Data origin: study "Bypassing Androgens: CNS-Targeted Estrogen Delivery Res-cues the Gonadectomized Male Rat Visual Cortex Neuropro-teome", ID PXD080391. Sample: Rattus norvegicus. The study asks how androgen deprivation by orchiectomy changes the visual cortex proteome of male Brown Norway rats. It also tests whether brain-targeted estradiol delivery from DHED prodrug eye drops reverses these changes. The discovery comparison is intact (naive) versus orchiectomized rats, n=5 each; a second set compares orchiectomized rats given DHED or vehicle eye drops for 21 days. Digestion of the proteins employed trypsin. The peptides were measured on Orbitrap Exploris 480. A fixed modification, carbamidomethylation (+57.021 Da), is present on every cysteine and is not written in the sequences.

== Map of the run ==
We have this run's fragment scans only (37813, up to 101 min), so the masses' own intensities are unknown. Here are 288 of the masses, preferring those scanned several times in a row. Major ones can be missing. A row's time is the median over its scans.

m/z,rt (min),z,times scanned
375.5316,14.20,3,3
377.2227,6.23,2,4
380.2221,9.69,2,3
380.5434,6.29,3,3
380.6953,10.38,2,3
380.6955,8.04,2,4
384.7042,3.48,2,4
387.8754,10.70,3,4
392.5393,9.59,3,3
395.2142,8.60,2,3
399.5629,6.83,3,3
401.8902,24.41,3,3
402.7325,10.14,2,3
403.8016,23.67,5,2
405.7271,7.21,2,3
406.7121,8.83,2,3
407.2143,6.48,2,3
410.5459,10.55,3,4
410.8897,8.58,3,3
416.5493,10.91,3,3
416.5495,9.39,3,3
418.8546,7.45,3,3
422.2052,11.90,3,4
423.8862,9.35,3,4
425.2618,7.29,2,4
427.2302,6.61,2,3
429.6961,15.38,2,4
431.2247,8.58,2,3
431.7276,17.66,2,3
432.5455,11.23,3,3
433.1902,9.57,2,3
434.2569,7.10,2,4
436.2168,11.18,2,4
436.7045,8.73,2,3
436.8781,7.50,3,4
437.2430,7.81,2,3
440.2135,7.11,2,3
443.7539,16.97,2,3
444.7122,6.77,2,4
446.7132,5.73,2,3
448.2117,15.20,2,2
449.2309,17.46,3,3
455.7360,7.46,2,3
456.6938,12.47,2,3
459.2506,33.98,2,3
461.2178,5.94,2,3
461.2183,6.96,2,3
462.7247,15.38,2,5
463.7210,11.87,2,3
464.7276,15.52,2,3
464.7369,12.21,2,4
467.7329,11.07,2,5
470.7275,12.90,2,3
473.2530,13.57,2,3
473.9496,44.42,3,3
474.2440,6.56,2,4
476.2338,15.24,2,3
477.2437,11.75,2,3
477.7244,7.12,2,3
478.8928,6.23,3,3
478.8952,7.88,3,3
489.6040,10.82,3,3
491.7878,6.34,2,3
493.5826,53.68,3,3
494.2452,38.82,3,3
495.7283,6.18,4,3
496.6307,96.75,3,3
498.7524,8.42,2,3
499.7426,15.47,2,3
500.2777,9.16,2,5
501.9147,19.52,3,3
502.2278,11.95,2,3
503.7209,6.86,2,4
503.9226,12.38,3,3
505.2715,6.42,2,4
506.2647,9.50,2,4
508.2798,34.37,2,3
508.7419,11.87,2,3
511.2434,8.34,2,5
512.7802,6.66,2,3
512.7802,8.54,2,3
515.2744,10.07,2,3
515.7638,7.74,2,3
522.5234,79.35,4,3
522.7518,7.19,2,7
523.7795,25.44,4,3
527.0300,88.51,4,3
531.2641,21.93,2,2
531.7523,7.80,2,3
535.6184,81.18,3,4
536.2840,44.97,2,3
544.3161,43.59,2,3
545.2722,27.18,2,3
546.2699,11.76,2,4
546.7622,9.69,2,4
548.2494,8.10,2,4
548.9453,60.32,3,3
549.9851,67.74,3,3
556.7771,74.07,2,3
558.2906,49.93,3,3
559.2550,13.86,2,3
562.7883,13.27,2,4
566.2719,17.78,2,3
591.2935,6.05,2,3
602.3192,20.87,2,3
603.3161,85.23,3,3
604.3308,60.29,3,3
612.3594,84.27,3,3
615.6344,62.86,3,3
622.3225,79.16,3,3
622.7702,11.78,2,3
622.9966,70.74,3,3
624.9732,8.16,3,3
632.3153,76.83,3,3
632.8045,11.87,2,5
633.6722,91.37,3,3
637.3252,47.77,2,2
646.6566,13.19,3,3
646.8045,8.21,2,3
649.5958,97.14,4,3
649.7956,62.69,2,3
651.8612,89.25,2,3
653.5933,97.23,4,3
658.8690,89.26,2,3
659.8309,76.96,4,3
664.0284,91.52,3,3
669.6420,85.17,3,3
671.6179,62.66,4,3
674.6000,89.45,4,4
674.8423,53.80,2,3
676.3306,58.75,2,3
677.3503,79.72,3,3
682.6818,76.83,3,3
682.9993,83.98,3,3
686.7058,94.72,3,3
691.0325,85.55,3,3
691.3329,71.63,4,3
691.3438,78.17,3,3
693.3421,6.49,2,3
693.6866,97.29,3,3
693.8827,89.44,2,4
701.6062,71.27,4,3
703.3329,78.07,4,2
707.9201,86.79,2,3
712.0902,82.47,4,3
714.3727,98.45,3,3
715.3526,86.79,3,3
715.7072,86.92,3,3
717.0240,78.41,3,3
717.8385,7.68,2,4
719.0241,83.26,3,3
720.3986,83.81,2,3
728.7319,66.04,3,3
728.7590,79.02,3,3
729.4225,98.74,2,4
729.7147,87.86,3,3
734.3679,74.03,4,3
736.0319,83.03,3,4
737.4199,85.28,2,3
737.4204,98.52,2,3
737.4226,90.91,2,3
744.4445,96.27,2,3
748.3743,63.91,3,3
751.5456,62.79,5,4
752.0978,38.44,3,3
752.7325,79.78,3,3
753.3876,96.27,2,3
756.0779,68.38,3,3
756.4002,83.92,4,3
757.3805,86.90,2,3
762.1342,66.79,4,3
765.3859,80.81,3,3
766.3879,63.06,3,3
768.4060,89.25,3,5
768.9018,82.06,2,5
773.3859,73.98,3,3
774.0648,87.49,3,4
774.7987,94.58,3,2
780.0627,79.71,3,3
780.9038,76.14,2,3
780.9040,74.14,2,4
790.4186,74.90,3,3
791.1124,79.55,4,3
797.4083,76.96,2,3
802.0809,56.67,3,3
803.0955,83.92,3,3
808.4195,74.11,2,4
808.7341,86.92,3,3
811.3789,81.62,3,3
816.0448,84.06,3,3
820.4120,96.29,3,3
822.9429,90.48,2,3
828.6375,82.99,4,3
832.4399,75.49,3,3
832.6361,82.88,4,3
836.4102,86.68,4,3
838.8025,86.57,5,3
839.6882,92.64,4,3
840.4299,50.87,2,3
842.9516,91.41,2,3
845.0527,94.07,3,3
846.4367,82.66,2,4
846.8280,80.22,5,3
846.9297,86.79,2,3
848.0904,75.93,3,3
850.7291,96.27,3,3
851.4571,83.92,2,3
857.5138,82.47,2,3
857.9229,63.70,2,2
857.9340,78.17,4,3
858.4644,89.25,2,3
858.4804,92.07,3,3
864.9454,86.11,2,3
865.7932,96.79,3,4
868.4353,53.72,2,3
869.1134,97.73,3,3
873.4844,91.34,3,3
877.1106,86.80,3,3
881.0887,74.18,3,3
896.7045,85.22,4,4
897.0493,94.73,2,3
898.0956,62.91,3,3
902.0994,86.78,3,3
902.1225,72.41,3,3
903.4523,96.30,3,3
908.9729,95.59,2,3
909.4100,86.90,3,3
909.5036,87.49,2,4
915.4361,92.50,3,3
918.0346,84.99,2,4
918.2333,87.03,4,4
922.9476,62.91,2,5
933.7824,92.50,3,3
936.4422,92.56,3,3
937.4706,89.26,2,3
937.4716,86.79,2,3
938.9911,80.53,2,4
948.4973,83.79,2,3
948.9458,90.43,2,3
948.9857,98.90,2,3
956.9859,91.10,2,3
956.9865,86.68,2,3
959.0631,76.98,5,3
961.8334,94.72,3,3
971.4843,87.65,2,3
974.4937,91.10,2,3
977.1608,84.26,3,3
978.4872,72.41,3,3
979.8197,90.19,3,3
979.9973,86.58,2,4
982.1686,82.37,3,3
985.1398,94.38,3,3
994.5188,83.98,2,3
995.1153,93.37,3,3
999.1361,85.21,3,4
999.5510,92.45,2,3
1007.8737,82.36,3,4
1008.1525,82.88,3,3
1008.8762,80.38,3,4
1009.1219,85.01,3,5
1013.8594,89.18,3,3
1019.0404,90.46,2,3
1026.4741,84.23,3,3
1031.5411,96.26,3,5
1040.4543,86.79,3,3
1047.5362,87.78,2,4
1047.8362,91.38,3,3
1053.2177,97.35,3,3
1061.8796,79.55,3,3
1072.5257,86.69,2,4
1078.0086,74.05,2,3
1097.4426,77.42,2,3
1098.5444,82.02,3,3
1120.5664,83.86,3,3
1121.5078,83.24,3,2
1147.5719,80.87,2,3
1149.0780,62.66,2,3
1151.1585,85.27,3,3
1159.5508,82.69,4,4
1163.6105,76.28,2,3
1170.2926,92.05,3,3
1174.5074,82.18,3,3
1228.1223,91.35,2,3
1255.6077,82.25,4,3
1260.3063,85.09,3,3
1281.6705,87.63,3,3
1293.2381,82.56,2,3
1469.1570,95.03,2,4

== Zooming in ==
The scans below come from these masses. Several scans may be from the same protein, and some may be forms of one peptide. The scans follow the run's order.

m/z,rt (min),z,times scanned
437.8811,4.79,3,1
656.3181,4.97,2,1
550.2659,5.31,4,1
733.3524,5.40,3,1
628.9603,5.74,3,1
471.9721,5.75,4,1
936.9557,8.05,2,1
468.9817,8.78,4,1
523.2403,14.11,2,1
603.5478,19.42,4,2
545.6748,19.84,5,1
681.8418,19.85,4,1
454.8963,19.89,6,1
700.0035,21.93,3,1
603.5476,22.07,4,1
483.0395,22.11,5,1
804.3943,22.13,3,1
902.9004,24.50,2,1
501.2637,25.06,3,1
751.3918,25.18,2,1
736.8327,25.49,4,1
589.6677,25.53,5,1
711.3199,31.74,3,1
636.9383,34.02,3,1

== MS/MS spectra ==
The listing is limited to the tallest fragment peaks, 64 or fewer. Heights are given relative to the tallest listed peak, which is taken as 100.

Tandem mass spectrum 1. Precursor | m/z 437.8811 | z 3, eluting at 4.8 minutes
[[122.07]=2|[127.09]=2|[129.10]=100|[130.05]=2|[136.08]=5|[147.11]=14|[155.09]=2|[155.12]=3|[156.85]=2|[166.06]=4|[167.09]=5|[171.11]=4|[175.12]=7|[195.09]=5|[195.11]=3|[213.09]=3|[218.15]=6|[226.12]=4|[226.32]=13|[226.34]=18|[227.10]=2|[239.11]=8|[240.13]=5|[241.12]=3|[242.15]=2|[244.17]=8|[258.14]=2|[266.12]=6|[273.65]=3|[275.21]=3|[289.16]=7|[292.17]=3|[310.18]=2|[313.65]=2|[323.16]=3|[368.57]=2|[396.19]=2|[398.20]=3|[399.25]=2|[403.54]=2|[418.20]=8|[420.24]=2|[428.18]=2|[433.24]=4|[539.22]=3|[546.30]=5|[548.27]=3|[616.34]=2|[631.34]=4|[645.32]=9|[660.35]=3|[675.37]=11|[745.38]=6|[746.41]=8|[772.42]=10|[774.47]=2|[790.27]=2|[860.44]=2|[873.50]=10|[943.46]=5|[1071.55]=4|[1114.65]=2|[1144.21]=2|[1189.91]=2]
Candidates, best first:
  HQGESKPDSQAK | very likely, 90%
From: Transcription elongation factor A like 3 (Tceal6, M0RBL8)
Fragment assignments:
147.11  y1+
218.15  y2+
433.24  y4+
548.27  y5+
645.32  y6+
323.16  y6++
860.44  y8+
266.12  b2+
539.22  b5+
129.10  y1-H2O+

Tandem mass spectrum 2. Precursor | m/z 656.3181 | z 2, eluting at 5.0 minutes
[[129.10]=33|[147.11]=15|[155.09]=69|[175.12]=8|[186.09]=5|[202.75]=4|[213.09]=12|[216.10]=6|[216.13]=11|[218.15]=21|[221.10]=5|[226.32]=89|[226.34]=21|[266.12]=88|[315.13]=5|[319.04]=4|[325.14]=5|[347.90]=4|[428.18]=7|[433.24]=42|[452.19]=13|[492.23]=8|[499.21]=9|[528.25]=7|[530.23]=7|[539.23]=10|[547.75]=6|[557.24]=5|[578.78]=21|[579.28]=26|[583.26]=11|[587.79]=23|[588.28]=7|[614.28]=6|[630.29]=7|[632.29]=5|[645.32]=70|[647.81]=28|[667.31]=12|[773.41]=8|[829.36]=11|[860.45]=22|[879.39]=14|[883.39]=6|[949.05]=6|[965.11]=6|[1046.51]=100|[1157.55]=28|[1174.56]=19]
The same neutral mass as scan 1, in a different charge state and at about the same time. Recurring here: scan 1's b2+, y1+, y2+, y4+, y6+ and y8+.
Candidates, best first:
  HQGESKPDSQAK | near certain, 99%
From: Transcription elongation factor A like 3 (Tceal6, M0RBL8)
Fragment assignments:
147.11  y1+
218.15  y2+
433.24  y4+
645.32  y6+
773.41  y7+
860.45  y8+
1046.51  y10+
1174.56  y11+
587.79  y11++
266.12  b2+
452.19  b4+
667.31  b6+
879.39  b8+
547.75  b10++
583.26  b11++
129.10  y1-H2O+
1157.55  y11-NH3+
578.78  y11-H2O++
579.28  y11-NH3++
647.81  parent-NH3++
186.09  internal QG
213.09  internal PD
216.10  internal SQ
216.13  internal SK
315.13  internal QGE
428.18  internal PDSQ
499.21  internal PDSQA

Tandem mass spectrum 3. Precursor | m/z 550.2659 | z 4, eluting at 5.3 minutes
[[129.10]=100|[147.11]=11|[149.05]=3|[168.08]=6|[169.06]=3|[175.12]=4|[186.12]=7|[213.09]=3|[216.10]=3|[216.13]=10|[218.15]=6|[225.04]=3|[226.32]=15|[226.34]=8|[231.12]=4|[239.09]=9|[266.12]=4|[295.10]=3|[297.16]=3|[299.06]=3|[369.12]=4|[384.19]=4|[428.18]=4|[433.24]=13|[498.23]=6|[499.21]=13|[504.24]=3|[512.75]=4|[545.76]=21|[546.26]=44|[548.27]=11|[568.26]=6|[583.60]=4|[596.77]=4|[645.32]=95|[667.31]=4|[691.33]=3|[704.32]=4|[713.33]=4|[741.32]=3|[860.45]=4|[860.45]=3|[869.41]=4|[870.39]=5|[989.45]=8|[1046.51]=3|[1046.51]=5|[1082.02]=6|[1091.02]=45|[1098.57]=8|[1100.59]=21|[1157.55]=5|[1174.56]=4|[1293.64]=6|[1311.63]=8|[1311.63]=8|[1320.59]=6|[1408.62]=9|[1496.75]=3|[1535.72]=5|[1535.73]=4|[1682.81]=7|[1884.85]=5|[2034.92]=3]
Relative to scan 2, the neutral mass is about 886.41 Da heavier. Shared peaks include that scan's y1+, y2+, y4+, y6+, y8+, y10+ and y11+.
Candidates, best first:
  QGKSDGEGKHQGESKPDSQAK | near certain, 99%
From: Transcription elongation factor A like 3 (Tceal6, M0RBL8)
Fragment assignments:
147.11  y1+
218.15  y2+
433.24  y4+
548.27  y5+
645.32  y6+
860.45  y8+
1046.51  y10+
1174.56  y11+
1311.63  y12+
1496.75  y14+
1682.81  y16+
1884.85  y18+
512.75  b10++
713.33  b14++
129.10  y1-H2O+
266.12  y5-NH3++
1157.55  y11-NH3+
168.08  b2-H2O+
169.06  b2-NH3+
297.16  b3-NH3+
384.19  b4-NH3+
498.23  b5-H2O+
499.21  b5-NH3+
741.32  b8-H2O+
869.41  b9-H2O+
870.39  b9-NH3+
504.24  b10-NH3++
568.26  b11-NH3++
596.77  b12-NH3++
1320.59  b13-H2O+
1408.62  b14-NH3+
704.32  b14-H2O++
1535.72  b15-H2O+
2034.92  b20-NH3+
545.76  parent-H2O++++
186.12  internal GK
213.09  internal PD
216.10  internal SQ
216.13  internal KS
428.18  internal PDSQ

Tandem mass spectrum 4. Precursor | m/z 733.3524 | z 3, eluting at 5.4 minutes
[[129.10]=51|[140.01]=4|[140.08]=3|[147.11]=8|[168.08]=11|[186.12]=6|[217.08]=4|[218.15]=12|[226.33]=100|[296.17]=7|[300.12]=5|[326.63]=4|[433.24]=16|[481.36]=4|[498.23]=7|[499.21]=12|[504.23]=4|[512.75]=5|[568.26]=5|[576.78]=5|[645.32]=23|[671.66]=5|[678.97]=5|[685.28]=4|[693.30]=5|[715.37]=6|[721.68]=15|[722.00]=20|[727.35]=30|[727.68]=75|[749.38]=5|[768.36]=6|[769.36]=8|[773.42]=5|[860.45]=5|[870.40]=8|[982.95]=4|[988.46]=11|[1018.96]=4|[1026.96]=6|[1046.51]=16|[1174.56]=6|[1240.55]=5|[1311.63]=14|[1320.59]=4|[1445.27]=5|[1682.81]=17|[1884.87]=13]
The same neutral mass as scan 3, in a different charge state and at about the same time. Shared peaks include that scan's y4+, y6+, y8+, y10+, y11+, y12+, y16+ and y18+.
Candidates, best first:
  QGKSDGEGKHQGESKPDSQAK | near certain, 99%
From: Transcription elongation factor A like 3 (Tceal6, M0RBL8)
Fragment assignments:
147.11  y1+
218.15  y2+
433.24  y4+
645.32  y6+
773.42  y7+
860.45  y8+
1046.51  y10+
1174.56  y11+
1311.63  y12+
1682.81  y16+
1884.87  y18+
671.66  y19+++
512.75  b10++
129.10  y1-H2O+
168.08  b2-H2O+
296.17  b3-H2O+
498.23  b5-H2O+
499.21  b5-NH3+
685.28  b7-NH3+
870.40  b9-NH3+
504.23  b10-NH3++
568.26  b11-NH3++
1320.59  b13-H2O+
768.36  b15-H2O++
727.35  parent-H2O+++
727.68  parent-NH3+++
186.12  internal GK
300.12  internal PDS

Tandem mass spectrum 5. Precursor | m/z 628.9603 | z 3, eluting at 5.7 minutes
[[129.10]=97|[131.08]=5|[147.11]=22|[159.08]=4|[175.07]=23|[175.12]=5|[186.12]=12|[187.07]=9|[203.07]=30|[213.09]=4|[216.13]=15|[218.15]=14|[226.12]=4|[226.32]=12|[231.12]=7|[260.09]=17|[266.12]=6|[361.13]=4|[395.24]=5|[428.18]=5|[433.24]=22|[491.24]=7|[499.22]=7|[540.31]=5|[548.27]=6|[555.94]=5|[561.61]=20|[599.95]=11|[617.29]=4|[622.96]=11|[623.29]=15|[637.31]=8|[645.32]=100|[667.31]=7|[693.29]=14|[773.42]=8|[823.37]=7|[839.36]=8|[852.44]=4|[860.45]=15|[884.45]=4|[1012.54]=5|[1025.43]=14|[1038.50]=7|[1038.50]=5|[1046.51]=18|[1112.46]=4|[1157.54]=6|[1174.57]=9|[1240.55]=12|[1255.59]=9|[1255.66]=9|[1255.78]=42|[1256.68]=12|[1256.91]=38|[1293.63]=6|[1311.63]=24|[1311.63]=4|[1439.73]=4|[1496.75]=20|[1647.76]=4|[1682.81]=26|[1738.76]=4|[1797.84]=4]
Against scan 3, the neutral mass is about 313.18 Da lighter. Recurring here: scan 3's y5+, y6+, y8+, y10+, y11+, y12+, y14+ and y16+.
Candidates, best first:
  SDGEGKHQGESKPDSQAK | near certain, 99%
From: Transcription elongation factor A like 3 (Tceal6, M0RBL8)
Fragment assignments:
147.11  y1+
218.15  y2+
433.24  y4+
548.27  y5+
645.32  y6+
773.42  y7+
860.45  y8+
1046.51  y10+
1174.57  y11+
1311.63  y12+
1439.73  y13+
1496.75  y14+
1682.81  y16+
561.61  y16+++
1797.84  y17+
599.95  y17+++
203.07  b2+
260.09  b3+
839.36  b8+
1025.43  b10+
1112.46  b11+
1240.55  b12+
1738.76  b17+
129.10  y1-H2O+
266.12  y5-NH3++
1157.54  y11-NH3+
693.29  b7-H2O+
175.07  a2+
622.96  parent-H2O+++
623.29  parent-NH3+++
159.08  internal GE-CO
186.12  internal GK
187.07  internal GE
213.09  internal PD
216.13  internal SK
428.18  internal PDSQ
499.22  internal PDSQA

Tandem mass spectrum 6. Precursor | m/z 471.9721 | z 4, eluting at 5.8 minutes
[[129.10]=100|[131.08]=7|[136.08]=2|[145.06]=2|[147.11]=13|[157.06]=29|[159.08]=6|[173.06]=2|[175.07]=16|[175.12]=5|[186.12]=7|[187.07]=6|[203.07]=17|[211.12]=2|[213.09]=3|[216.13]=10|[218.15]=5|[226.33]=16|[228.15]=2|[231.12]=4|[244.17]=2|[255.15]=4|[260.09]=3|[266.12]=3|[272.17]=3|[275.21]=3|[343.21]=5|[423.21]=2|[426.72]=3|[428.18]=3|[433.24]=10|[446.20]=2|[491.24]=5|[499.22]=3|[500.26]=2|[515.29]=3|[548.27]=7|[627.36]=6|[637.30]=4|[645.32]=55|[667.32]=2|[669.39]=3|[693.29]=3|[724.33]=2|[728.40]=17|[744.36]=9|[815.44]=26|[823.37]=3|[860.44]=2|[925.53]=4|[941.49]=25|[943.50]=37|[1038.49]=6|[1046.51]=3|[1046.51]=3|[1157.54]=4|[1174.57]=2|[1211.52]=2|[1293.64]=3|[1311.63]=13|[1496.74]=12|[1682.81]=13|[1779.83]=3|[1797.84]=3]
The same neutral mass as scan 5, at another charge and at about the same time. Shared peaks include that scan's y6+, y8+, y10+, y11+, y12+, y14+, y16+ and y17+.
Candidates, best first:
  SDGEGKHQGESKPDSQAK | near certain, 99%
From: Transcription elongation factor A like 3 (Tceal6, M0RBL8)
Fragment assignments:
147.11  y1+
218.15  y2+
433.24  y4+
548.27  y5+
645.32  y6+
860.44  y8+
1046.51  y10+
1174.57  y11+
1311.63  y12+
1496.74  y14+
1682.81  y16+
1797.84  y17+
203.07  b2+
260.09  b3+
129.10  y1-H2O+
266.12  y5-NH3++
1157.54  y11-NH3+
1779.83  y17-H2O+
693.29  b7-H2O+
175.07  a2+
428.18  internal PDSQ
499.22  internal PDSQA

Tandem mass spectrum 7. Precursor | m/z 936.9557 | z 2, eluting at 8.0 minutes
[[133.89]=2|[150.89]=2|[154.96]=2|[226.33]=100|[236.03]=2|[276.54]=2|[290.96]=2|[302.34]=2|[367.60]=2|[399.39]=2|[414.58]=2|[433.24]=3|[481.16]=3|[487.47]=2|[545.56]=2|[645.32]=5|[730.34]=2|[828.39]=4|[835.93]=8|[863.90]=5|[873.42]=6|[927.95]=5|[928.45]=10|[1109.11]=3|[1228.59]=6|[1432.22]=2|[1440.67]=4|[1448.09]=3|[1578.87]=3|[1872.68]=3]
Candidates, best first:
  SDGEGKRPGESKPDSQAK | very likely, 90%
From: a variant or close relative of Transcription elongation factor A like 3 (Tceal6, M0RBL8)
Fragment assignments:
433.24  y4+
645.32  y6+
835.93  y16++
730.34  b7+
1228.59  b12+
1440.67  b14+
828.39  b16++
863.90  b17++
927.95  parent-H2O++
928.45  parent-NH3++

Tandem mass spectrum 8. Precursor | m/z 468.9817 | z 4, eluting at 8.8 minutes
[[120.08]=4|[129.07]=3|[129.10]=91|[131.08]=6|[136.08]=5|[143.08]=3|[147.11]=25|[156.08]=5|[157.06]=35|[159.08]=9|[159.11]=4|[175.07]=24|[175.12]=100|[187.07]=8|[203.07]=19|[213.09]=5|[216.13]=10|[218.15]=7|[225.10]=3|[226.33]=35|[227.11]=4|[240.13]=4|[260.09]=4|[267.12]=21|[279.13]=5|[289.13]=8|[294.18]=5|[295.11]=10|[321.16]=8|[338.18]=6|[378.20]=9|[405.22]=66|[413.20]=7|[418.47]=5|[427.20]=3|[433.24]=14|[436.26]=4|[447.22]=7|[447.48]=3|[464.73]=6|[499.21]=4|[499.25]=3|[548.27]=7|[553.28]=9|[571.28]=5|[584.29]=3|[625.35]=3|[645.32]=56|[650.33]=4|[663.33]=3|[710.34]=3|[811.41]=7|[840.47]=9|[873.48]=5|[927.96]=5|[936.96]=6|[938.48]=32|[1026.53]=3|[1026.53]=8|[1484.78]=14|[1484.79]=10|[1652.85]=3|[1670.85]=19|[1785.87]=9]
Candidates, best first:
  SDGEGKRPGESKPDSQAK | near certain, 99%
From: a variant or close relative of Transcription elongation factor A like 3 (Tceal6, M0RBL8)
Fragment assignments:
147.11  y1+
218.15  y2+
433.24  y4+
548.27  y5+
645.32  y6+
650.33  y12++
1484.78  y14+
1670.85  y16+
418.47  y16++++
1785.87  y17+
447.22  y17++++
203.07  b2+
260.09  b3+
663.33  b13++
129.10  y1-H2O+
1652.85  y16-H2O+
175.07  a2+
464.73  parent-NH3++++
936.96  parent++
499.21  internal PDSQA
499.25  internal PGESK
447.48  y17++++ isotope

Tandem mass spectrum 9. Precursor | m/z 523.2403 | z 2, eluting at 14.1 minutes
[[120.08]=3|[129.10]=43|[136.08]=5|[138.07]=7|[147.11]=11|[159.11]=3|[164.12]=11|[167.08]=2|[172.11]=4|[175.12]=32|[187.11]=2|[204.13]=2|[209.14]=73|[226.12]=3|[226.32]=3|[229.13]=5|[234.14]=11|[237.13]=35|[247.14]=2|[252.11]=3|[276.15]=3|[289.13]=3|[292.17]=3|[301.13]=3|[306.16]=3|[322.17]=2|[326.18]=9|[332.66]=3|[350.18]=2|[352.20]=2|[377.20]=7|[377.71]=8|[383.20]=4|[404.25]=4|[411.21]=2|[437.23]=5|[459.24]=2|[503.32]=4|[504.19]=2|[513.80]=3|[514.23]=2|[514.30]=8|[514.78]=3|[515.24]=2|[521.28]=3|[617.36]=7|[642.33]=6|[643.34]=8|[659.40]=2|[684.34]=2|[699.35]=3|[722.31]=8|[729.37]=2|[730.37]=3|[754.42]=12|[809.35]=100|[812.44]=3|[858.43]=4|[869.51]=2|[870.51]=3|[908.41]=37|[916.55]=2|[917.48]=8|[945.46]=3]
Candidates, best first:
  HVSSEEAMR | near certain, 99%
From: Transcription elongation factor A like 3 (Tceal6, M0RBL8)
Fragment assignments:
175.12  y1+
306.16  y2+
377.20  y3+
722.31  y6+
809.35  y7+
908.41  y8+
237.13  b2+
289.13  y2-NH3+
209.14  a2+
514.23  parent-H2O++
159.11  internal VS-CO
187.11  internal VS
Apparently also in the isolation window: KYHNVGLSK, charge 2, m/z 523.29; its peaks: y1+ 147.11, y2+ 234.14, b2+ 292.17, y4+ 404.25, y5+ 503.32, y6+ 617.36, b5+ 642.33, b6+ 699.35, y7+ 754.42, b7+ 812.44, y8+ 917.48

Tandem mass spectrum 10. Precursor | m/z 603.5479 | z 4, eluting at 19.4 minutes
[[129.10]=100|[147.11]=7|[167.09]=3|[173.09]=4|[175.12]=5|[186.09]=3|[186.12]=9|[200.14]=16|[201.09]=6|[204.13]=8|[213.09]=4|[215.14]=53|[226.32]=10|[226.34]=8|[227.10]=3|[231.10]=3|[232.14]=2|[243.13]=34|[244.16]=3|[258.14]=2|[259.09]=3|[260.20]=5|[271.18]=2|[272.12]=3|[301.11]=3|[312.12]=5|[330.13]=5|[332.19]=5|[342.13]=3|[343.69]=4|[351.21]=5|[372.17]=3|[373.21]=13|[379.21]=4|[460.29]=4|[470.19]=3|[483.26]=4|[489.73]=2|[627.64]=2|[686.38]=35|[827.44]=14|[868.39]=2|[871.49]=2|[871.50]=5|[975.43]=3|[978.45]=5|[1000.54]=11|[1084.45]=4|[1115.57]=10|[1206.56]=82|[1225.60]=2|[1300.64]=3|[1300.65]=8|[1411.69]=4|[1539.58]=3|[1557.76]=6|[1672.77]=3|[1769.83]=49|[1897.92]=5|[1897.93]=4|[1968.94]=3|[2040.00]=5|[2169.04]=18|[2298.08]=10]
Candidates, best first:
  LEEAAKPDEQGQDEGKPEKQGK | near certain, 99%
From: Transcription elongation factor A like 3 (Tceal6, M0RBL8)
Fragment assignments:
147.11  y1+
204.13  y2+
332.19  y3+
460.29  y4+
686.38  y6+
343.69  y6++
871.50  y8+
1000.54  y9+
1115.57  y10+
1300.65  y12+
1557.76  y14+
1672.77  y15+
1769.83  y16+
1897.92  y17+
2040.00  y19+
2169.04  y20+
2298.08  y21+
243.13  b2+
372.17  b3+
129.10  y1-H2O+
186.12  y2-H2O+
1411.69  y13-NH3+
215.14  a2+
173.09  internal EA-CO
186.09  internal QG
200.14  internal AK
201.09  internal EA
213.09  internal PD
227.10  internal PE
231.10  internal EE-CO
258.14  internal EK
259.09  internal EE
271.18  internal AAK
272.12  internal EAA
301.11  internal GQD
312.12  internal EEA-H2O
330.13  internal EEA
342.13  internal PDE
470.19  internal PDEQ
483.26  internal PEKQ

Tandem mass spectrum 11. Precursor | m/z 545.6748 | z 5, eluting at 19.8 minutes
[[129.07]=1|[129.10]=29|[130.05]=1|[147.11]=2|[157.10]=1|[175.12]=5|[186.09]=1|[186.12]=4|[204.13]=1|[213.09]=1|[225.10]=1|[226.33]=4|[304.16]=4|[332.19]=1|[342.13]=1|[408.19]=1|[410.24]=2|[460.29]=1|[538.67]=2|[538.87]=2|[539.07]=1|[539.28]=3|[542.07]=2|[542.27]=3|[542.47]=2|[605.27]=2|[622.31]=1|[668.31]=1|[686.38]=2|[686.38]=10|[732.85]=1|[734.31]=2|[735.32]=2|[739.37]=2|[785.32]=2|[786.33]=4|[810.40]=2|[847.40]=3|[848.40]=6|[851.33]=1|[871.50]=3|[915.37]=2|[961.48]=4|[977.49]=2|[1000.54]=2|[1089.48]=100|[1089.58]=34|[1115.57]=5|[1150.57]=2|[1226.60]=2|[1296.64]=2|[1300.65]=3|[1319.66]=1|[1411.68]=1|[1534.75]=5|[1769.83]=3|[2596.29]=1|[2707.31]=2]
Relative to scan 10, the neutral mass is about 313.18 Da heavier. The peaks in common include scan 10's y3+, y4+, y6+, y8+, y9+, y10+, y12+ and y16+.
Candidates, best first:
  QGKLEEAAKPDEQGQDEGKPEKQGK | near certain, 99%
From: Transcription elongation factor A like 3 (Tceal6, M0RBL8)
Fragment assignments:
147.11  y1+
204.13  y2+
332.19  y3+
460.29  y4+
686.38  y6+
871.50  y8+
1000.54  y9+
1115.57  y10+
622.31  y11++
1300.65  y12+
1769.83  y16+
2596.29  y24+
186.09  b2+
1296.64  b12+
129.10  y1-H2O+
186.12  y2-H2O+
1226.60  y11-NH3+
1411.68  y13-NH3+
410.24  b4-NH3+
539.28  b5-NH3+
739.37  b7-NH3+
810.40  b8-NH3+
1150.57  b11-NH3+
732.85  b14-NH3++
542.07  parent-H2O^5
542.27  parent-NH3^5
342.13  internal PDE
542.47  parent-NH3^5 isotope

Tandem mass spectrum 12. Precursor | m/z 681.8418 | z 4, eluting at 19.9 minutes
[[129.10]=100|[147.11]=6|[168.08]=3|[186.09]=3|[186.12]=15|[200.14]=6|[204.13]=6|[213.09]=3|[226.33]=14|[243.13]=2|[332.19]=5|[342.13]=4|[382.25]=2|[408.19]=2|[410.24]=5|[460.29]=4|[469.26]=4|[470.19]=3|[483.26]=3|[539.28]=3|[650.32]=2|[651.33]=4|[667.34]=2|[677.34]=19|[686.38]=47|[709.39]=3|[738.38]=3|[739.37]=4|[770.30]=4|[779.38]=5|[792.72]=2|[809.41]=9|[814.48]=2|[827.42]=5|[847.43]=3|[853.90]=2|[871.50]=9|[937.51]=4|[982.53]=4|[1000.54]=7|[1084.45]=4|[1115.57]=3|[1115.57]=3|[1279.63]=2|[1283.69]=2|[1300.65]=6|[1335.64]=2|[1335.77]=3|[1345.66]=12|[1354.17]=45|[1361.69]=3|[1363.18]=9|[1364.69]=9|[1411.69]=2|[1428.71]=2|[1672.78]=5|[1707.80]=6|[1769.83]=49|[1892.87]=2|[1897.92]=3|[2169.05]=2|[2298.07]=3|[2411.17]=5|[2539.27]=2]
The same neutral mass as scan 11, in a different charge state and at about the same time. Recurring here: scan 11's y3+, y4+, y6+, y8+, y9+, y10+, y12+ and y16+.
Candidates, best first:
  QGKLEEAAKPDEQGQDEGKPEKQGK | near certain, 99%
From: Transcription elongation factor A like 3 (Tceal6, M0RBL8)
Fragment assignments:
147.11  y1+
204.13  y2+
332.19  y3+
460.29  y4+
686.38  y6+
814.48  y7+
871.50  y8+
1000.54  y9+
1115.57  y10+
1300.65  y12+
1428.71  y13+
779.38  y14++
1672.78  y15+
1769.83  y16+
1897.92  y17+
2169.05  y20+
2298.07  y21+
2411.17  y22+
2539.27  y23+
186.09  b2+
827.42  b8+
129.10  y1-H2O+
186.12  y2-H2O+
982.53  y9-H2O+
1411.69  y13-NH3+
168.08  b2-H2O+
410.24  b4-NH3+
539.28  b5-NH3+
667.34  b6-H2O+
738.38  b7-H2O+
739.37  b7-NH3+
809.41  b8-H2O+
937.51  b9-H2O+
469.26  b9-H2O++
1707.80  b16-NH3+
853.90  b16-H2O++
1892.87  b18-H2O+
677.34  parent-H2O++++
200.14  internal AK
213.09  internal PD
243.13  internal LE
342.13  internal PDE
470.19  internal PDEQ
483.26  internal PEKQ

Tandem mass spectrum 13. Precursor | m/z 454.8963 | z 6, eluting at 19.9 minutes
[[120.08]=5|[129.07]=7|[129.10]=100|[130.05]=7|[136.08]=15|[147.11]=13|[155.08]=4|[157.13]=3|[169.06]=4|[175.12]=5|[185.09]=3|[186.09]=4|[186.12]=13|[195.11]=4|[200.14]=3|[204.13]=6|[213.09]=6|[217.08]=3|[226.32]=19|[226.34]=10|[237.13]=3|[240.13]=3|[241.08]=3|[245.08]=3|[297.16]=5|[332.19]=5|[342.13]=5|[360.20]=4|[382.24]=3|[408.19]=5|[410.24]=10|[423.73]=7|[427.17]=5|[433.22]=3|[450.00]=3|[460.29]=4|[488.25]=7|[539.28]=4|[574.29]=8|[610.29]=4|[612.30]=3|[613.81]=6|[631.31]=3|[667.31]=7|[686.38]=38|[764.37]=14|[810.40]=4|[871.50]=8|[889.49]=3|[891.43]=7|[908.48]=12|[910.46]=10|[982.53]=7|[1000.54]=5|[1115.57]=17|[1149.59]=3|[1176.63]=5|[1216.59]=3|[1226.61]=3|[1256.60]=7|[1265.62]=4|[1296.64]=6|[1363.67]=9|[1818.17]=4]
The same neutral mass as scan 11, at another charge and at about the same time. The peaks in common include that scan's y1+, y2+, y3+, y4+, y6+, y8+, y9+ and y10+.
Candidates, best first:
  QGKLEEAAKPDEQGQDEGKPEKQGK | very likely, 90%
From: Transcription elongation factor A like 3 (Tceal6, M0RBL8)
Fragment assignments:
147.11  y1+
204.13  y2+
332.19  y3+
460.29  y4+
686.38  y6+
871.50  y8+
1000.54  y9+
1115.57  y10+
186.09  b2+
1296.64  b12+
129.10  y1-H2O+
186.12  y2-H2O+
982.53  y9-H2O+
1226.61  y11-NH3+
613.81  y11-NH3++
169.06  b2-NH3+
297.16  b3-NH3+
410.24  b4-NH3+
539.28  b5-NH3+
810.40  b8-NH3+
1149.59  b11-H2O+
342.13  internal PDE

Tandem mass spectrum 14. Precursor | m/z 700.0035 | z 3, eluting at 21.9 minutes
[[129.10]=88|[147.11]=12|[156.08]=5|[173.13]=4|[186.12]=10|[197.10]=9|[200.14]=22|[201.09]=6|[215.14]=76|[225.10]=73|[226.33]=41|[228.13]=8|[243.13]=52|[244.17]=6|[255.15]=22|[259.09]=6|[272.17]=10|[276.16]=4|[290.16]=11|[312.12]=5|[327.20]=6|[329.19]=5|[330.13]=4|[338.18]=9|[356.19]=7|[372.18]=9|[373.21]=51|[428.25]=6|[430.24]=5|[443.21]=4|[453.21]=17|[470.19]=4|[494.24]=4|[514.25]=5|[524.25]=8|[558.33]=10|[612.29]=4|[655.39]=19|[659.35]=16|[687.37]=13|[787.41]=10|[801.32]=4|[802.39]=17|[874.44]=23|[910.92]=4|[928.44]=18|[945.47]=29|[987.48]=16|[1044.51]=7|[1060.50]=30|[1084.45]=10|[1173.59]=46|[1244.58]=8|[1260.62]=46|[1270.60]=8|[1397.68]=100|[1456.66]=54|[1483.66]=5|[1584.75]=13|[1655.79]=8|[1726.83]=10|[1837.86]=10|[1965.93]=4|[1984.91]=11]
Relative to scan 10, this peptide measures about 313.17 Da lighter. Recurring here: scan 10's b2+, b3+ and y1+. Shifted by that mass: that scan's y6+ to 373.21 (y3+ here), y8+ to 558.33 (y5+ here), y9+ to 687.37 (y6+ here), y10+ to 802.39 (y7+ here), y12+ to 987.48 (y9+ here).
Candidates, best first:
  LEEAAKPDEQGQDEGKPEK | near certain, 99%
From: Transcription elongation factor A like 3 (Tceal6, M0RBL8)
Fragment assignments:
147.11  y1+
276.16  y2+
373.21  y3+
558.33  y5+
687.37  y6+
802.39  y7+
987.48  y9+
494.24  y9++
1244.58  y11+
1456.66  y13+
1584.75  y14+
1655.79  y15+
1726.83  y16+
928.44  y17++
1984.91  y18+
243.13  b2+
372.18  b3+
443.21  b4+
514.25  b5+
129.10  y1-H2O+
1837.86  y17-H2O+
215.14  a2+
312.12  internal EEA-H2O
330.13  internal EEA
470.19  internal PDEQ
Apparently also in the isolation window: HSLDASQGTATGPR, charge 2, m/z 699.34; its peaks: b2+ 225.10, y2+ 272.17, y3+ 329.19, b3+ 338.18, y4+ 430.24, b4+ 453.21, b5+ 524.25, y7+ 659.35, y8+ 787.41, y9+ 874.44, y10+ 945.47, y11+ 1060.50, y12+ 1173.59, y13+ 1260.62

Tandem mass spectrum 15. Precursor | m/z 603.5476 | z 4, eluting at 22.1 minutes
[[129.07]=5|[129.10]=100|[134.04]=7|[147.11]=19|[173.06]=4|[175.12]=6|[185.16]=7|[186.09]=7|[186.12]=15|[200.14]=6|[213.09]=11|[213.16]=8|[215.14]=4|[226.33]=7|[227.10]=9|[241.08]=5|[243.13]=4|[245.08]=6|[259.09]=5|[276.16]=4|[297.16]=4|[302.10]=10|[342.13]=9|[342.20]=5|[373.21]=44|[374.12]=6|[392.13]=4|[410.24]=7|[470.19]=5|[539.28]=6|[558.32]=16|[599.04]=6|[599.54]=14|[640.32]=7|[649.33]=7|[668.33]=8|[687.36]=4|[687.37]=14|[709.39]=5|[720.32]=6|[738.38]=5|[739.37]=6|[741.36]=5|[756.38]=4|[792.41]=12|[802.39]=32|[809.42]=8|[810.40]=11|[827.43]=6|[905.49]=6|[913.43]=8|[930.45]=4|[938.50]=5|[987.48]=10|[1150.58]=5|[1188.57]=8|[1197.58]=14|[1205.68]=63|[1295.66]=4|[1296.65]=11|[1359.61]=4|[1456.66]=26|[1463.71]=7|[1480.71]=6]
Against scan 14, the neutral mass is about 313.17 Da heavier. Recurring here: that scan's y1+, y2+, y3+, y5+, y6+, y7+, y9+ and y13+. Moved by the same mass: scan 14's b5+ to 827.43 (b8+ here).
Candidates, best first:
  QGKLEEAAKPDEQGQDEGKPEK | near certain, 99%
From: Transcription elongation factor A like 3 (Tceal6, M0RBL8)
Fragment assignments:
147.11  y1+
276.16  y2+
373.21  y3+
558.32  y5+
687.37  y6+
802.39  y7+
930.45  y8+
987.48  y9+
1359.61  y12+
1456.66  y13+
186.09  b2+
827.43  b8+
1296.65  b12+
741.36  b14++
129.10  y1-H2O+
913.43  y8-NH3+
720.32  y13-NH3++
297.16  b3-NH3+
410.24  b4-NH3+
539.28  b5-NH3+
668.33  b6-NH3+
738.38  b7-H2O+
739.37  b7-NH3+
809.42  b8-H2O+
810.40  b8-NH3+
938.50  b9-NH3+
1150.58  b11-NH3+
640.32  b12-NH3++
1463.71  b14-H2O+
599.04  parent-H2O++++
186.12  internal GK
200.14  internal AK
213.09  internal PD
215.14  internal LE-CO
227.10  internal PE
241.08  internal EE-H2O
243.13  internal LE
245.08  internal DE
259.09  internal EE
302.10  internal DEG
342.13  internal PDE
470.19  internal PDEQ

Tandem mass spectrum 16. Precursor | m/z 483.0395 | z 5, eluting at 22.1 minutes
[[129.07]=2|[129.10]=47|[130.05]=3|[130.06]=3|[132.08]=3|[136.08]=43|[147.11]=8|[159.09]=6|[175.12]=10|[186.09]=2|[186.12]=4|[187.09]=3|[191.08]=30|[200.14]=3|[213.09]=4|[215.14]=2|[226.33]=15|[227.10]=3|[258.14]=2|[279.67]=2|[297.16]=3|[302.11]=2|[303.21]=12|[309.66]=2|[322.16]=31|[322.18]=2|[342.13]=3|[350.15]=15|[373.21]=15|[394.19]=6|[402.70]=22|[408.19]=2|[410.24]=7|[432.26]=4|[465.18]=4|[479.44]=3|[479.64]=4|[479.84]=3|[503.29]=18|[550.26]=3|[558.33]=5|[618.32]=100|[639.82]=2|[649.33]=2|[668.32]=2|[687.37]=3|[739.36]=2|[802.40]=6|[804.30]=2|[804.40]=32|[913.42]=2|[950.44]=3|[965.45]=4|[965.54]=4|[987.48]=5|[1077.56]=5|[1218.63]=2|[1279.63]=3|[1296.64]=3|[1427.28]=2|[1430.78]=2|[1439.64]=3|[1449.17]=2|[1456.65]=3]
Same neutral mass as scan 15, at another charge and at about the same time. Recurring here: scan 15's b12+, y1+, y3+, y5+, y6+, y7+, y9+ and y13+.
Candidates, best first:
  QGKLEEAAKPDEQGQDEGKPEK | very likely, 90%
From: Transcription elongation factor A like 3 (Tceal6, M0RBL8)
Fragment assignments:
147.11  y1+
373.21  y3+
558.33  y5+
279.67  y5++
687.37  y6+
802.40  y7+
987.48  y9+
1456.65  y13+
186.09  b2+
1296.64  b12+
129.10  y1-H2O+
258.14  y2-H2O+
913.42  y8-NH3+
1439.64  y13-NH3+
297.16  b3-NH3+
410.24  b4-NH3+
668.32  b6-NH3+
739.36  b7-NH3+
639.82  b12-H2O++
479.44  parent-H2O^5
479.64  parent-NH3^5
804.40  parent+++
479.84  parent-NH3^5 isotope

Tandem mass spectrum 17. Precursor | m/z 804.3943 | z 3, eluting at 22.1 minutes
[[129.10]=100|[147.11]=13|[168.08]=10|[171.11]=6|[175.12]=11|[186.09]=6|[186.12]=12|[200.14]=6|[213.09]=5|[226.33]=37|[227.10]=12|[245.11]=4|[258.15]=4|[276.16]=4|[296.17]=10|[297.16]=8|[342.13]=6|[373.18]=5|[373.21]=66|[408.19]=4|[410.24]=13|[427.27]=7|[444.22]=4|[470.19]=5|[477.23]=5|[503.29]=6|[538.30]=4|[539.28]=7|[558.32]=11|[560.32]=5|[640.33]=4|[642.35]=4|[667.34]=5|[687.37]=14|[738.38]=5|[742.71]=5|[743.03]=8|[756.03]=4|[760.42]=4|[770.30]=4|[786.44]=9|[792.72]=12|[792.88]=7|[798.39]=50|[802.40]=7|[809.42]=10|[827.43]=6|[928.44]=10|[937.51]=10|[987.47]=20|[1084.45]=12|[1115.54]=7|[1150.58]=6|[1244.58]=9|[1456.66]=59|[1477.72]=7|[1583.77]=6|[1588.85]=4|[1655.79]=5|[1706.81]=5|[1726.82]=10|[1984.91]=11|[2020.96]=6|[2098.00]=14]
Same neutral mass as scan 16, at another charge and at about the same time. Shared peaks include that scan's b2+, y1+, y3+, y5+, y6+, y7+, y9+ and y13+.
Candidates, best first:
  QGKLEEAAKPDEQGQDEGKPEK | near certain, 99%
From: Transcription elongation factor A like 3 (Tceal6, M0RBL8)
Fragment assignments:
147.11  y1+
276.16  y2+
373.21  y3+
558.32  y5+
687.37  y6+
802.40  y7+
987.47  y9+
1115.54  y10+
1244.58  y11+
1456.66  y13+
792.88  y14++
1655.79  y15+
1726.82  y16+
928.44  y17++
1984.91  y18+
2098.00  y19+
742.71  y20+++
186.09  b2+
427.27  b4+
827.43  b8+
129.10  y1-H2O+
258.15  y2-H2O+
168.08  b2-H2O+
296.17  b3-H2O+
297.16  b3-NH3+
410.24  b4-NH3+
538.30  b5-H2O+
539.28  b5-NH3+
667.34  b6-H2O+
738.38  b7-H2O+
809.42  b8-H2O+
937.51  b9-H2O+
1150.58  b11-NH3+
1706.81  b16-H2O+
2020.96  b19-H2O+
798.39  parent-H2O+++
186.12  internal GK
200.14  internal AK
213.09  internal PD
227.10  internal PE
342.13  internal PDE
470.19  internal PDEQ

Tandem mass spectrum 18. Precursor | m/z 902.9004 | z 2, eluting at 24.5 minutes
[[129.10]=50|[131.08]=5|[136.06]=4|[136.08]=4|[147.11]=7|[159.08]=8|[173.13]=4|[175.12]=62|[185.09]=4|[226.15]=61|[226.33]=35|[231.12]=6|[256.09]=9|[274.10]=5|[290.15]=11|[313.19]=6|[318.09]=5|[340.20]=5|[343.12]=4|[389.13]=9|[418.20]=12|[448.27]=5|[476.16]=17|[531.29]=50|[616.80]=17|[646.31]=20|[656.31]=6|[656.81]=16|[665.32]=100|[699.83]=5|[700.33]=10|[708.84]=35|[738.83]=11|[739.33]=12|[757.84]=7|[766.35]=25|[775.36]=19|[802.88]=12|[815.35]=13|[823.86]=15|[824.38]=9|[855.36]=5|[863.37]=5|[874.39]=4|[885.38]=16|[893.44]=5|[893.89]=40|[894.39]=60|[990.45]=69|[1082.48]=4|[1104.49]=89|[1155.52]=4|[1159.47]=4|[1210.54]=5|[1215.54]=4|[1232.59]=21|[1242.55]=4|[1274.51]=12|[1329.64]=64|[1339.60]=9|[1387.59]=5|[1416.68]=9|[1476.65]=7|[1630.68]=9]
Candidates, best first:
  GTDDSPKNSQEDLQDR | near certain, 99%
From: Transcription elongation factor A like 3 (Tceal6, M0RBL8)
Fragment assignments:
175.12  y1+
290.15  y2+
418.20  y3+
531.29  y4+
646.31  y5+
775.36  y6+
990.45  y8+
1104.49  y9+
1232.59  y10+
616.80  y10++
1329.64  y11+
665.32  y11++
1416.68  y12+
708.84  y12++
766.35  y13++
823.86  y14++
874.39  y15++
159.08  b2+
274.10  b3+
389.13  b4+
476.16  b5+
815.35  b8+
1274.51  b12+
1387.59  b13+
1630.68  b15+
656.31  y11-H2O++
656.81  y11-NH3++
699.83  y12-H2O++
700.33  y12-NH3++
757.84  y13-NH3++
256.09  b3-H2O+
131.08  a2+
893.89  parent-H2O++
894.39  parent-NH3++
185.09  internal SP
226.15  internal PK
313.19  internal SPK
318.09  internal DDS
340.20  internal PKN

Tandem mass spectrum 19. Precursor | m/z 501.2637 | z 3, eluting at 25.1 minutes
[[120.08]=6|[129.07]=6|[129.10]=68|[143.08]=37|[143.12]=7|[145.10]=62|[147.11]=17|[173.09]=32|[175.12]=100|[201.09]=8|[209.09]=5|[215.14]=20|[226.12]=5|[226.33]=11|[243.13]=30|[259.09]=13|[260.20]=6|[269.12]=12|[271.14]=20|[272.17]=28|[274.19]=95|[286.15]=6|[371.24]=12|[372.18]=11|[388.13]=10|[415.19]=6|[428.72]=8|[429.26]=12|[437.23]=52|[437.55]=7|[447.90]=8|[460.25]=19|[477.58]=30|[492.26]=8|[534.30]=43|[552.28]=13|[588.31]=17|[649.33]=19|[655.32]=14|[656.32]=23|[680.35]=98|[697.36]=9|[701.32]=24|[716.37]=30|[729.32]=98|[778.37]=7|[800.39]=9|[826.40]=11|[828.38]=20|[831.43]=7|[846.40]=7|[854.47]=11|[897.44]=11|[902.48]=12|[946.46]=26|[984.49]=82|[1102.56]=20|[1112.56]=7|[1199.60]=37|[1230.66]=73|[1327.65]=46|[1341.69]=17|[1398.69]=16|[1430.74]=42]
Candidates, best first:
  AAEKRPAEDYVPR | near certain, 99%
From: Transcription elongation factor A like 3 (Tceal6, M0RBL8)
Fragment assignments:
175.12  y1+
272.17  y2+
371.24  y3+
534.30  y4+
649.33  y5+
778.37  y6+
946.46  y8+
1102.56  y9+
1230.66  y10+
680.35  y11++
1430.74  y12+
477.58  y12+++
143.08  b2+
1341.69  y11-H2O+

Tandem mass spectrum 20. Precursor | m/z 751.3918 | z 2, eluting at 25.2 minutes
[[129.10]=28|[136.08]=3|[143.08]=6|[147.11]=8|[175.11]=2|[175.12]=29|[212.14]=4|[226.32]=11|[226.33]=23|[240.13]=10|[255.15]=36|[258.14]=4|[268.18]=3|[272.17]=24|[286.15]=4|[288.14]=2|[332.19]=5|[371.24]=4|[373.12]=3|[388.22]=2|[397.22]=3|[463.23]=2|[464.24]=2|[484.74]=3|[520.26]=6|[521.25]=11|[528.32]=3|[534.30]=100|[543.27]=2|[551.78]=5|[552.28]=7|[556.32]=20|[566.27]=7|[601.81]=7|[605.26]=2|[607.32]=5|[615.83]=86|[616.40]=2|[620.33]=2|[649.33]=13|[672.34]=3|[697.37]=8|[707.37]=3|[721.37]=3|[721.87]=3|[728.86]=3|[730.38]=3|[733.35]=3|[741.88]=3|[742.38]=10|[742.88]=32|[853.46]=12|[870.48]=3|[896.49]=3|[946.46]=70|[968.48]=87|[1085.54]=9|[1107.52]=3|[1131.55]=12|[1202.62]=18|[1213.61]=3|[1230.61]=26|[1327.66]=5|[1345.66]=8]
The same neutral mass as scan 19, in a different charge state and at about the same time. Shared peaks include scan 19's b2+, y1+, y2+, y3+, y4+, y5+ and y8+.
Candidates, best first:
  AAEKRPAEDYVPR | near certain, 99%
From: Transcription elongation factor A like 3 (Tceal6, M0RBL8)
Fragment assignments:
175.12  y1+
272.17  y2+
371.24  y3+
534.30  y4+
649.33  y5+
946.46  y8+
551.78  y9++
615.83  y10++
143.08  b2+
556.32  b5+
853.46  b8+
968.48  b9+
484.74  b9++
1131.55  b10+
566.27  b10++
1230.61  b11+
1327.66  b12+
255.15  y2-NH3+
1085.54  y9-NH3+
543.27  y9-NH3++
607.32  y10-NH3++
528.32  a5+
1202.62  a11+
742.38  parent-H2O++
742.88  parent-NH3++
240.13  internal EK-H2O
258.14  internal EK
136.08  imm Y

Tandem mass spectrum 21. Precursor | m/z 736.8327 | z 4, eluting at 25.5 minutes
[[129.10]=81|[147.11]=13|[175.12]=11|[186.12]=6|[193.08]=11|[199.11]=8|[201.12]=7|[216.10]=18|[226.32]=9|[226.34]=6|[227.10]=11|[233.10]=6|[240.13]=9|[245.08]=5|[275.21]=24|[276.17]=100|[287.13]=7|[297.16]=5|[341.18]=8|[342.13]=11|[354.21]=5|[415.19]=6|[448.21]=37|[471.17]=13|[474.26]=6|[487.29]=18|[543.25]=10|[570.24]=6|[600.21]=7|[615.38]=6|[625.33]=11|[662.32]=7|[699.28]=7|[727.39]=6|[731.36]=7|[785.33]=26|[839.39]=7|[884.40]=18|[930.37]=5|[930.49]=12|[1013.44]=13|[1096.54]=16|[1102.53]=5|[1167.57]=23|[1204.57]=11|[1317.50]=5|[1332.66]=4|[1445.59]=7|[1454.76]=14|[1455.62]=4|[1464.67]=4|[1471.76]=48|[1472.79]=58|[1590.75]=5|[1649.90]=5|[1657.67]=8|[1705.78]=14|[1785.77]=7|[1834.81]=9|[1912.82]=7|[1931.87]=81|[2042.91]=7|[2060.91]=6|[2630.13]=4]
Candidates, best first:
  EGKPEDEVEPEDEEKSDEEEKPDKK | near certain, 99%
From: Transcription elongation factor A like 3 (Tceal6, M0RBL8)
Fragment assignments:
147.11  y1+
275.21  y2+
487.29  y4+
615.38  y5+
1204.57  y10+
1332.66  y11+
731.36  y12++
1590.75  y13+
1705.78  y14+
1834.81  y15+
1931.87  y16+
2060.91  y17+
2630.13  y22+
785.33  b7+
884.40  b8+
1013.44  b9+
129.10  y1-H2O+
2042.91  y17-H2O+
297.16  b3-H2O+
341.18  internal KPD
342.13  internal PED
471.17  internal PEDE
570.24  internal PEDEV
600.21  internal PEDEE
699.28  internal PEDEVE
Apparently also in the isolation window: SQAQQPQKEAALSS, charge 2, m/z 736.87; its peaks: y2+ 193.08, b2+ 216.10, b3+ 287.13, b4+ 415.19, b5+ 543.25, y9+ 930.49, b10+ 1096.54, b11+ 1167.57

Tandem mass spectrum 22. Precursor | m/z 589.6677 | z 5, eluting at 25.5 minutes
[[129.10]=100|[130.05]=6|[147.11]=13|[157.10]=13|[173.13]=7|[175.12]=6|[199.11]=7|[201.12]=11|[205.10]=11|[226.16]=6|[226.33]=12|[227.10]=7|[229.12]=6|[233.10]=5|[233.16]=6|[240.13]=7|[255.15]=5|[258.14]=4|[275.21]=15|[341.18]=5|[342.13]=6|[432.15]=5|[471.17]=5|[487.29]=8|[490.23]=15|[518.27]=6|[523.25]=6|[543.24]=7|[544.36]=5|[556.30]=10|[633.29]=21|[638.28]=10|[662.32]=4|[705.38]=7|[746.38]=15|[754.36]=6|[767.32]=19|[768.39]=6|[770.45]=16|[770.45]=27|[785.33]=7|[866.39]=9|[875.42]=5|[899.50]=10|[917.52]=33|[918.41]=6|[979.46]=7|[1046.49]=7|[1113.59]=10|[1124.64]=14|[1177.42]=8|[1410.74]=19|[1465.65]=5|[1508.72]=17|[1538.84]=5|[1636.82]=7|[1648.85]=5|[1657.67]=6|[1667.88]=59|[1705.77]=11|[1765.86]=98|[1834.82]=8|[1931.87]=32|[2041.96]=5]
Same neutral mass as scan 21, in a different charge state and at about the same time. The peaks in common include that scan's b7+, y1+, y2+, y4+, y14+, y15+ and y16+.
Candidates, best first:
  EGKPEDEVEPEDEEKSDEEEKPDKK | very likely, 90%
From: Transcription elongation factor A like 3 (Tceal6, M0RBL8)
Fragment assignments:
147.11  y1+
275.21  y2+
487.29  y4+
1705.77  y14+
1834.82  y15+
1931.87  y16+
785.33  b7+
129.10  y1-H2O+
523.25  b5-H2O+
638.28  b6-H2O+
767.32  b7-H2O+
866.39  b8-H2O+

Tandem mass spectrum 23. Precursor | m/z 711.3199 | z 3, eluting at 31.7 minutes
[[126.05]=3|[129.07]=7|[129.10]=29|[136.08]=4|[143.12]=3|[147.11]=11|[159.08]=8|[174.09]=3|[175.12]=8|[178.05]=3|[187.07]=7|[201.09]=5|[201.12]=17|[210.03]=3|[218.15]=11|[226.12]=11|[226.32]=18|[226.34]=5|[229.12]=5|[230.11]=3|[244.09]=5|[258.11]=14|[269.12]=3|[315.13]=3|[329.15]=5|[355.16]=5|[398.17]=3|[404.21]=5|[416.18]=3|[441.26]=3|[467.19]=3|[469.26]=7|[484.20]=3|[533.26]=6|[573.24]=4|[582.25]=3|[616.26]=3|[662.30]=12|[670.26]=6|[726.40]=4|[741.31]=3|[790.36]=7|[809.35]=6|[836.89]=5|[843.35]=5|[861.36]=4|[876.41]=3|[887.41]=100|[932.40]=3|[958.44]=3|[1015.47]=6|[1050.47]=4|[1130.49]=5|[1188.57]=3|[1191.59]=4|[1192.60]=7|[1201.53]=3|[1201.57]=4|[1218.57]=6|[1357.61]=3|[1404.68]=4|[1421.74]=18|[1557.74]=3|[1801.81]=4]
Candidates, best first:
  NSQEDLQDRHVSSEEAMR picked at isotope +1 | likely, 70%
  N[Deamidated]SQEDLQDRHVSSEEAMR | long shot, 10%
From: Transcription elongation factor A like 3 (Tceal6, M0RBL8), if the peptide is right
Fragment assignments for the first candidate:
175.12  y1+
809.35  y7+
1201.57  y10+
1557.74  y13+
836.89  y14++
1801.81  y15+
670.26  b6-NH3+
174.09  a2+

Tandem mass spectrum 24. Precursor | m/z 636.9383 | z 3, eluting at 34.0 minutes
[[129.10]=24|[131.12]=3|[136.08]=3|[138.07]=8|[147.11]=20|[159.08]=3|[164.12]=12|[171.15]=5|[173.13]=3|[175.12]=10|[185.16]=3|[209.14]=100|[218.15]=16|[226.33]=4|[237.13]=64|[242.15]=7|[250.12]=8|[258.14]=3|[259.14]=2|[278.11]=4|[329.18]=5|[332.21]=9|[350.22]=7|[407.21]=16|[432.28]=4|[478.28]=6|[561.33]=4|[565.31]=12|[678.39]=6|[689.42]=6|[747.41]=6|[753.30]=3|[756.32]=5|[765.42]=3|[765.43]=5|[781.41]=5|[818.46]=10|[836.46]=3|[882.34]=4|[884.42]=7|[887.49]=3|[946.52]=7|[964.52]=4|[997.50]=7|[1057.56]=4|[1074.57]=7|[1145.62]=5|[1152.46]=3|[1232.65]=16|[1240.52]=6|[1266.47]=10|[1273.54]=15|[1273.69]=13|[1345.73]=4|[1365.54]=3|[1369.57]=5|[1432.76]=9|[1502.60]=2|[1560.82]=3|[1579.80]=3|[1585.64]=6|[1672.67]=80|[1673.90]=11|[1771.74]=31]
Compared with scan 9, this peptide measures about 863.33 Da heavier. Shared peaks include that scan's b2+ and y1+. Moved by the same mass: that scan's y3+ to 1240.52 (y10+ here), y6+ to 1585.64 (y13+ here), y7+ to 1672.67 (y14+ here), y8+ to 1771.74 (y15+ here).
Candidates, best first:
  HVSSEEAMRECADMTR | near certain, 99%
From: Transcription elongation factor A like 3 (Tceal6, M0RBL8)
Fragment assignments:
175.12  y1+
407.21  y3+
753.30  y6+
882.34  y7+
1240.52  y10+
1369.57  y11+
1585.64  y13+
1672.67  y14+
1771.74  y15+
237.13  b2+
1502.60  b13+
259.14  y2-NH3+
1152.46  y9-NH3+
209.14  a2+
Apparently also in the isolation window: HVIQSISAQQEKETIAK, charge 3, m/z 637.35; its peaks: y1+ 147.11, y2+ 218.15, b3+ 350.22, y4+ 432.28, b4+ 478.28, y5+ 561.33, b5+ 565.31, b6+ 678.39, y6+ 689.42, b7+ 765.42, y7+ 818.46, b8+ 836.46, y8+ 946.52, b9+ 964.52, y10+ 1145.62, y11+ 1232.65, y12+ 1345.73, y13+ 1432.76, y14+ 1560.82, b14+ 1579.80, y15+ 1673.90

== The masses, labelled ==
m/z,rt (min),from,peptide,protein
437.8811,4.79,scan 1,HQGESKPDSQAK,Tceal6
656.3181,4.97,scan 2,HQGESKPDSQAK,Tceal6
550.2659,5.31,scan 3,QGKSDGEGKHQGESKPDSQAK,Tceal6
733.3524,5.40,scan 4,QGKSDGEGKHQGESKPDSQAK,Tceal6
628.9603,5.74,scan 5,SDGEGKHQGESKPDSQAK,Tceal6
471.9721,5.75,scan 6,SDGEGKHQGESKPDSQAK,Tceal6
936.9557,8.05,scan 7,SDGEGKRPGESKPDSQAK,a variant or close relative of Tceal6
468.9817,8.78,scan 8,SDGEGKRPGESKPDSQAK,a variant or close relative of Tceal6
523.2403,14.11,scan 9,HVSSEEAMR,Tceal6
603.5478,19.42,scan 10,LEEAAKPDEQGQDEGKPEKQGK,Tceal6
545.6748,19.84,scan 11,QGKLEEAAKPDEQGQDEGKPEKQGK,Tceal6
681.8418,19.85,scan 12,QGKLEEAAKPDEQGQDEGKPEKQGK,Tceal6
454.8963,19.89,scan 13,QGKLEEAAKPDEQGQDEGKPEKQGK,Tceal6
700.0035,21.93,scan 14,LEEAAKPDEQGQDEGKPEK,Tceal6
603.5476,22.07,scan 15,QGKLEEAAKPDEQGQDEGKPEK,Tceal6
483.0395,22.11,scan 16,QGKLEEAAKPDEQGQDEGKPEK,Tceal6
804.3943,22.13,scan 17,QGKLEEAAKPDEQGQDEGKPEK,Tceal6
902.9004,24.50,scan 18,GTDDSPKNSQEDLQDR,Tceal6
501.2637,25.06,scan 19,AAEKRPAEDYVPR,Tceal6
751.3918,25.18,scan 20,AAEKRPAEDYVPR,Tceal6
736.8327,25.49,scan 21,EGKPEDEVEPEDEEKSDEEEKPDKK,Tceal6
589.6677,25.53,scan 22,EGKPEDEVEPEDEEKSDEEEKPDKK,Tceal6
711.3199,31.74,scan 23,NSQEDLQDRHVSSEEAMR picked at isotope +1 (uncertain),"Tceal6, if the peptide is right"
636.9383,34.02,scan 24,HVSSEEAMRECADMTR,Tceal6

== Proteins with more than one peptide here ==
- Scans 1, 2, 3, 4, 5, 6, 7, 8, 9, 10, 11, 12, 13, 14, 15, 16, 17, 18, 19, 20, 21, 22 and 24: 13 peptides of Transcription elongation factor A like 3 (Tceal6, M0RBL8) or of its close relatives. Scan 23 may belong here too.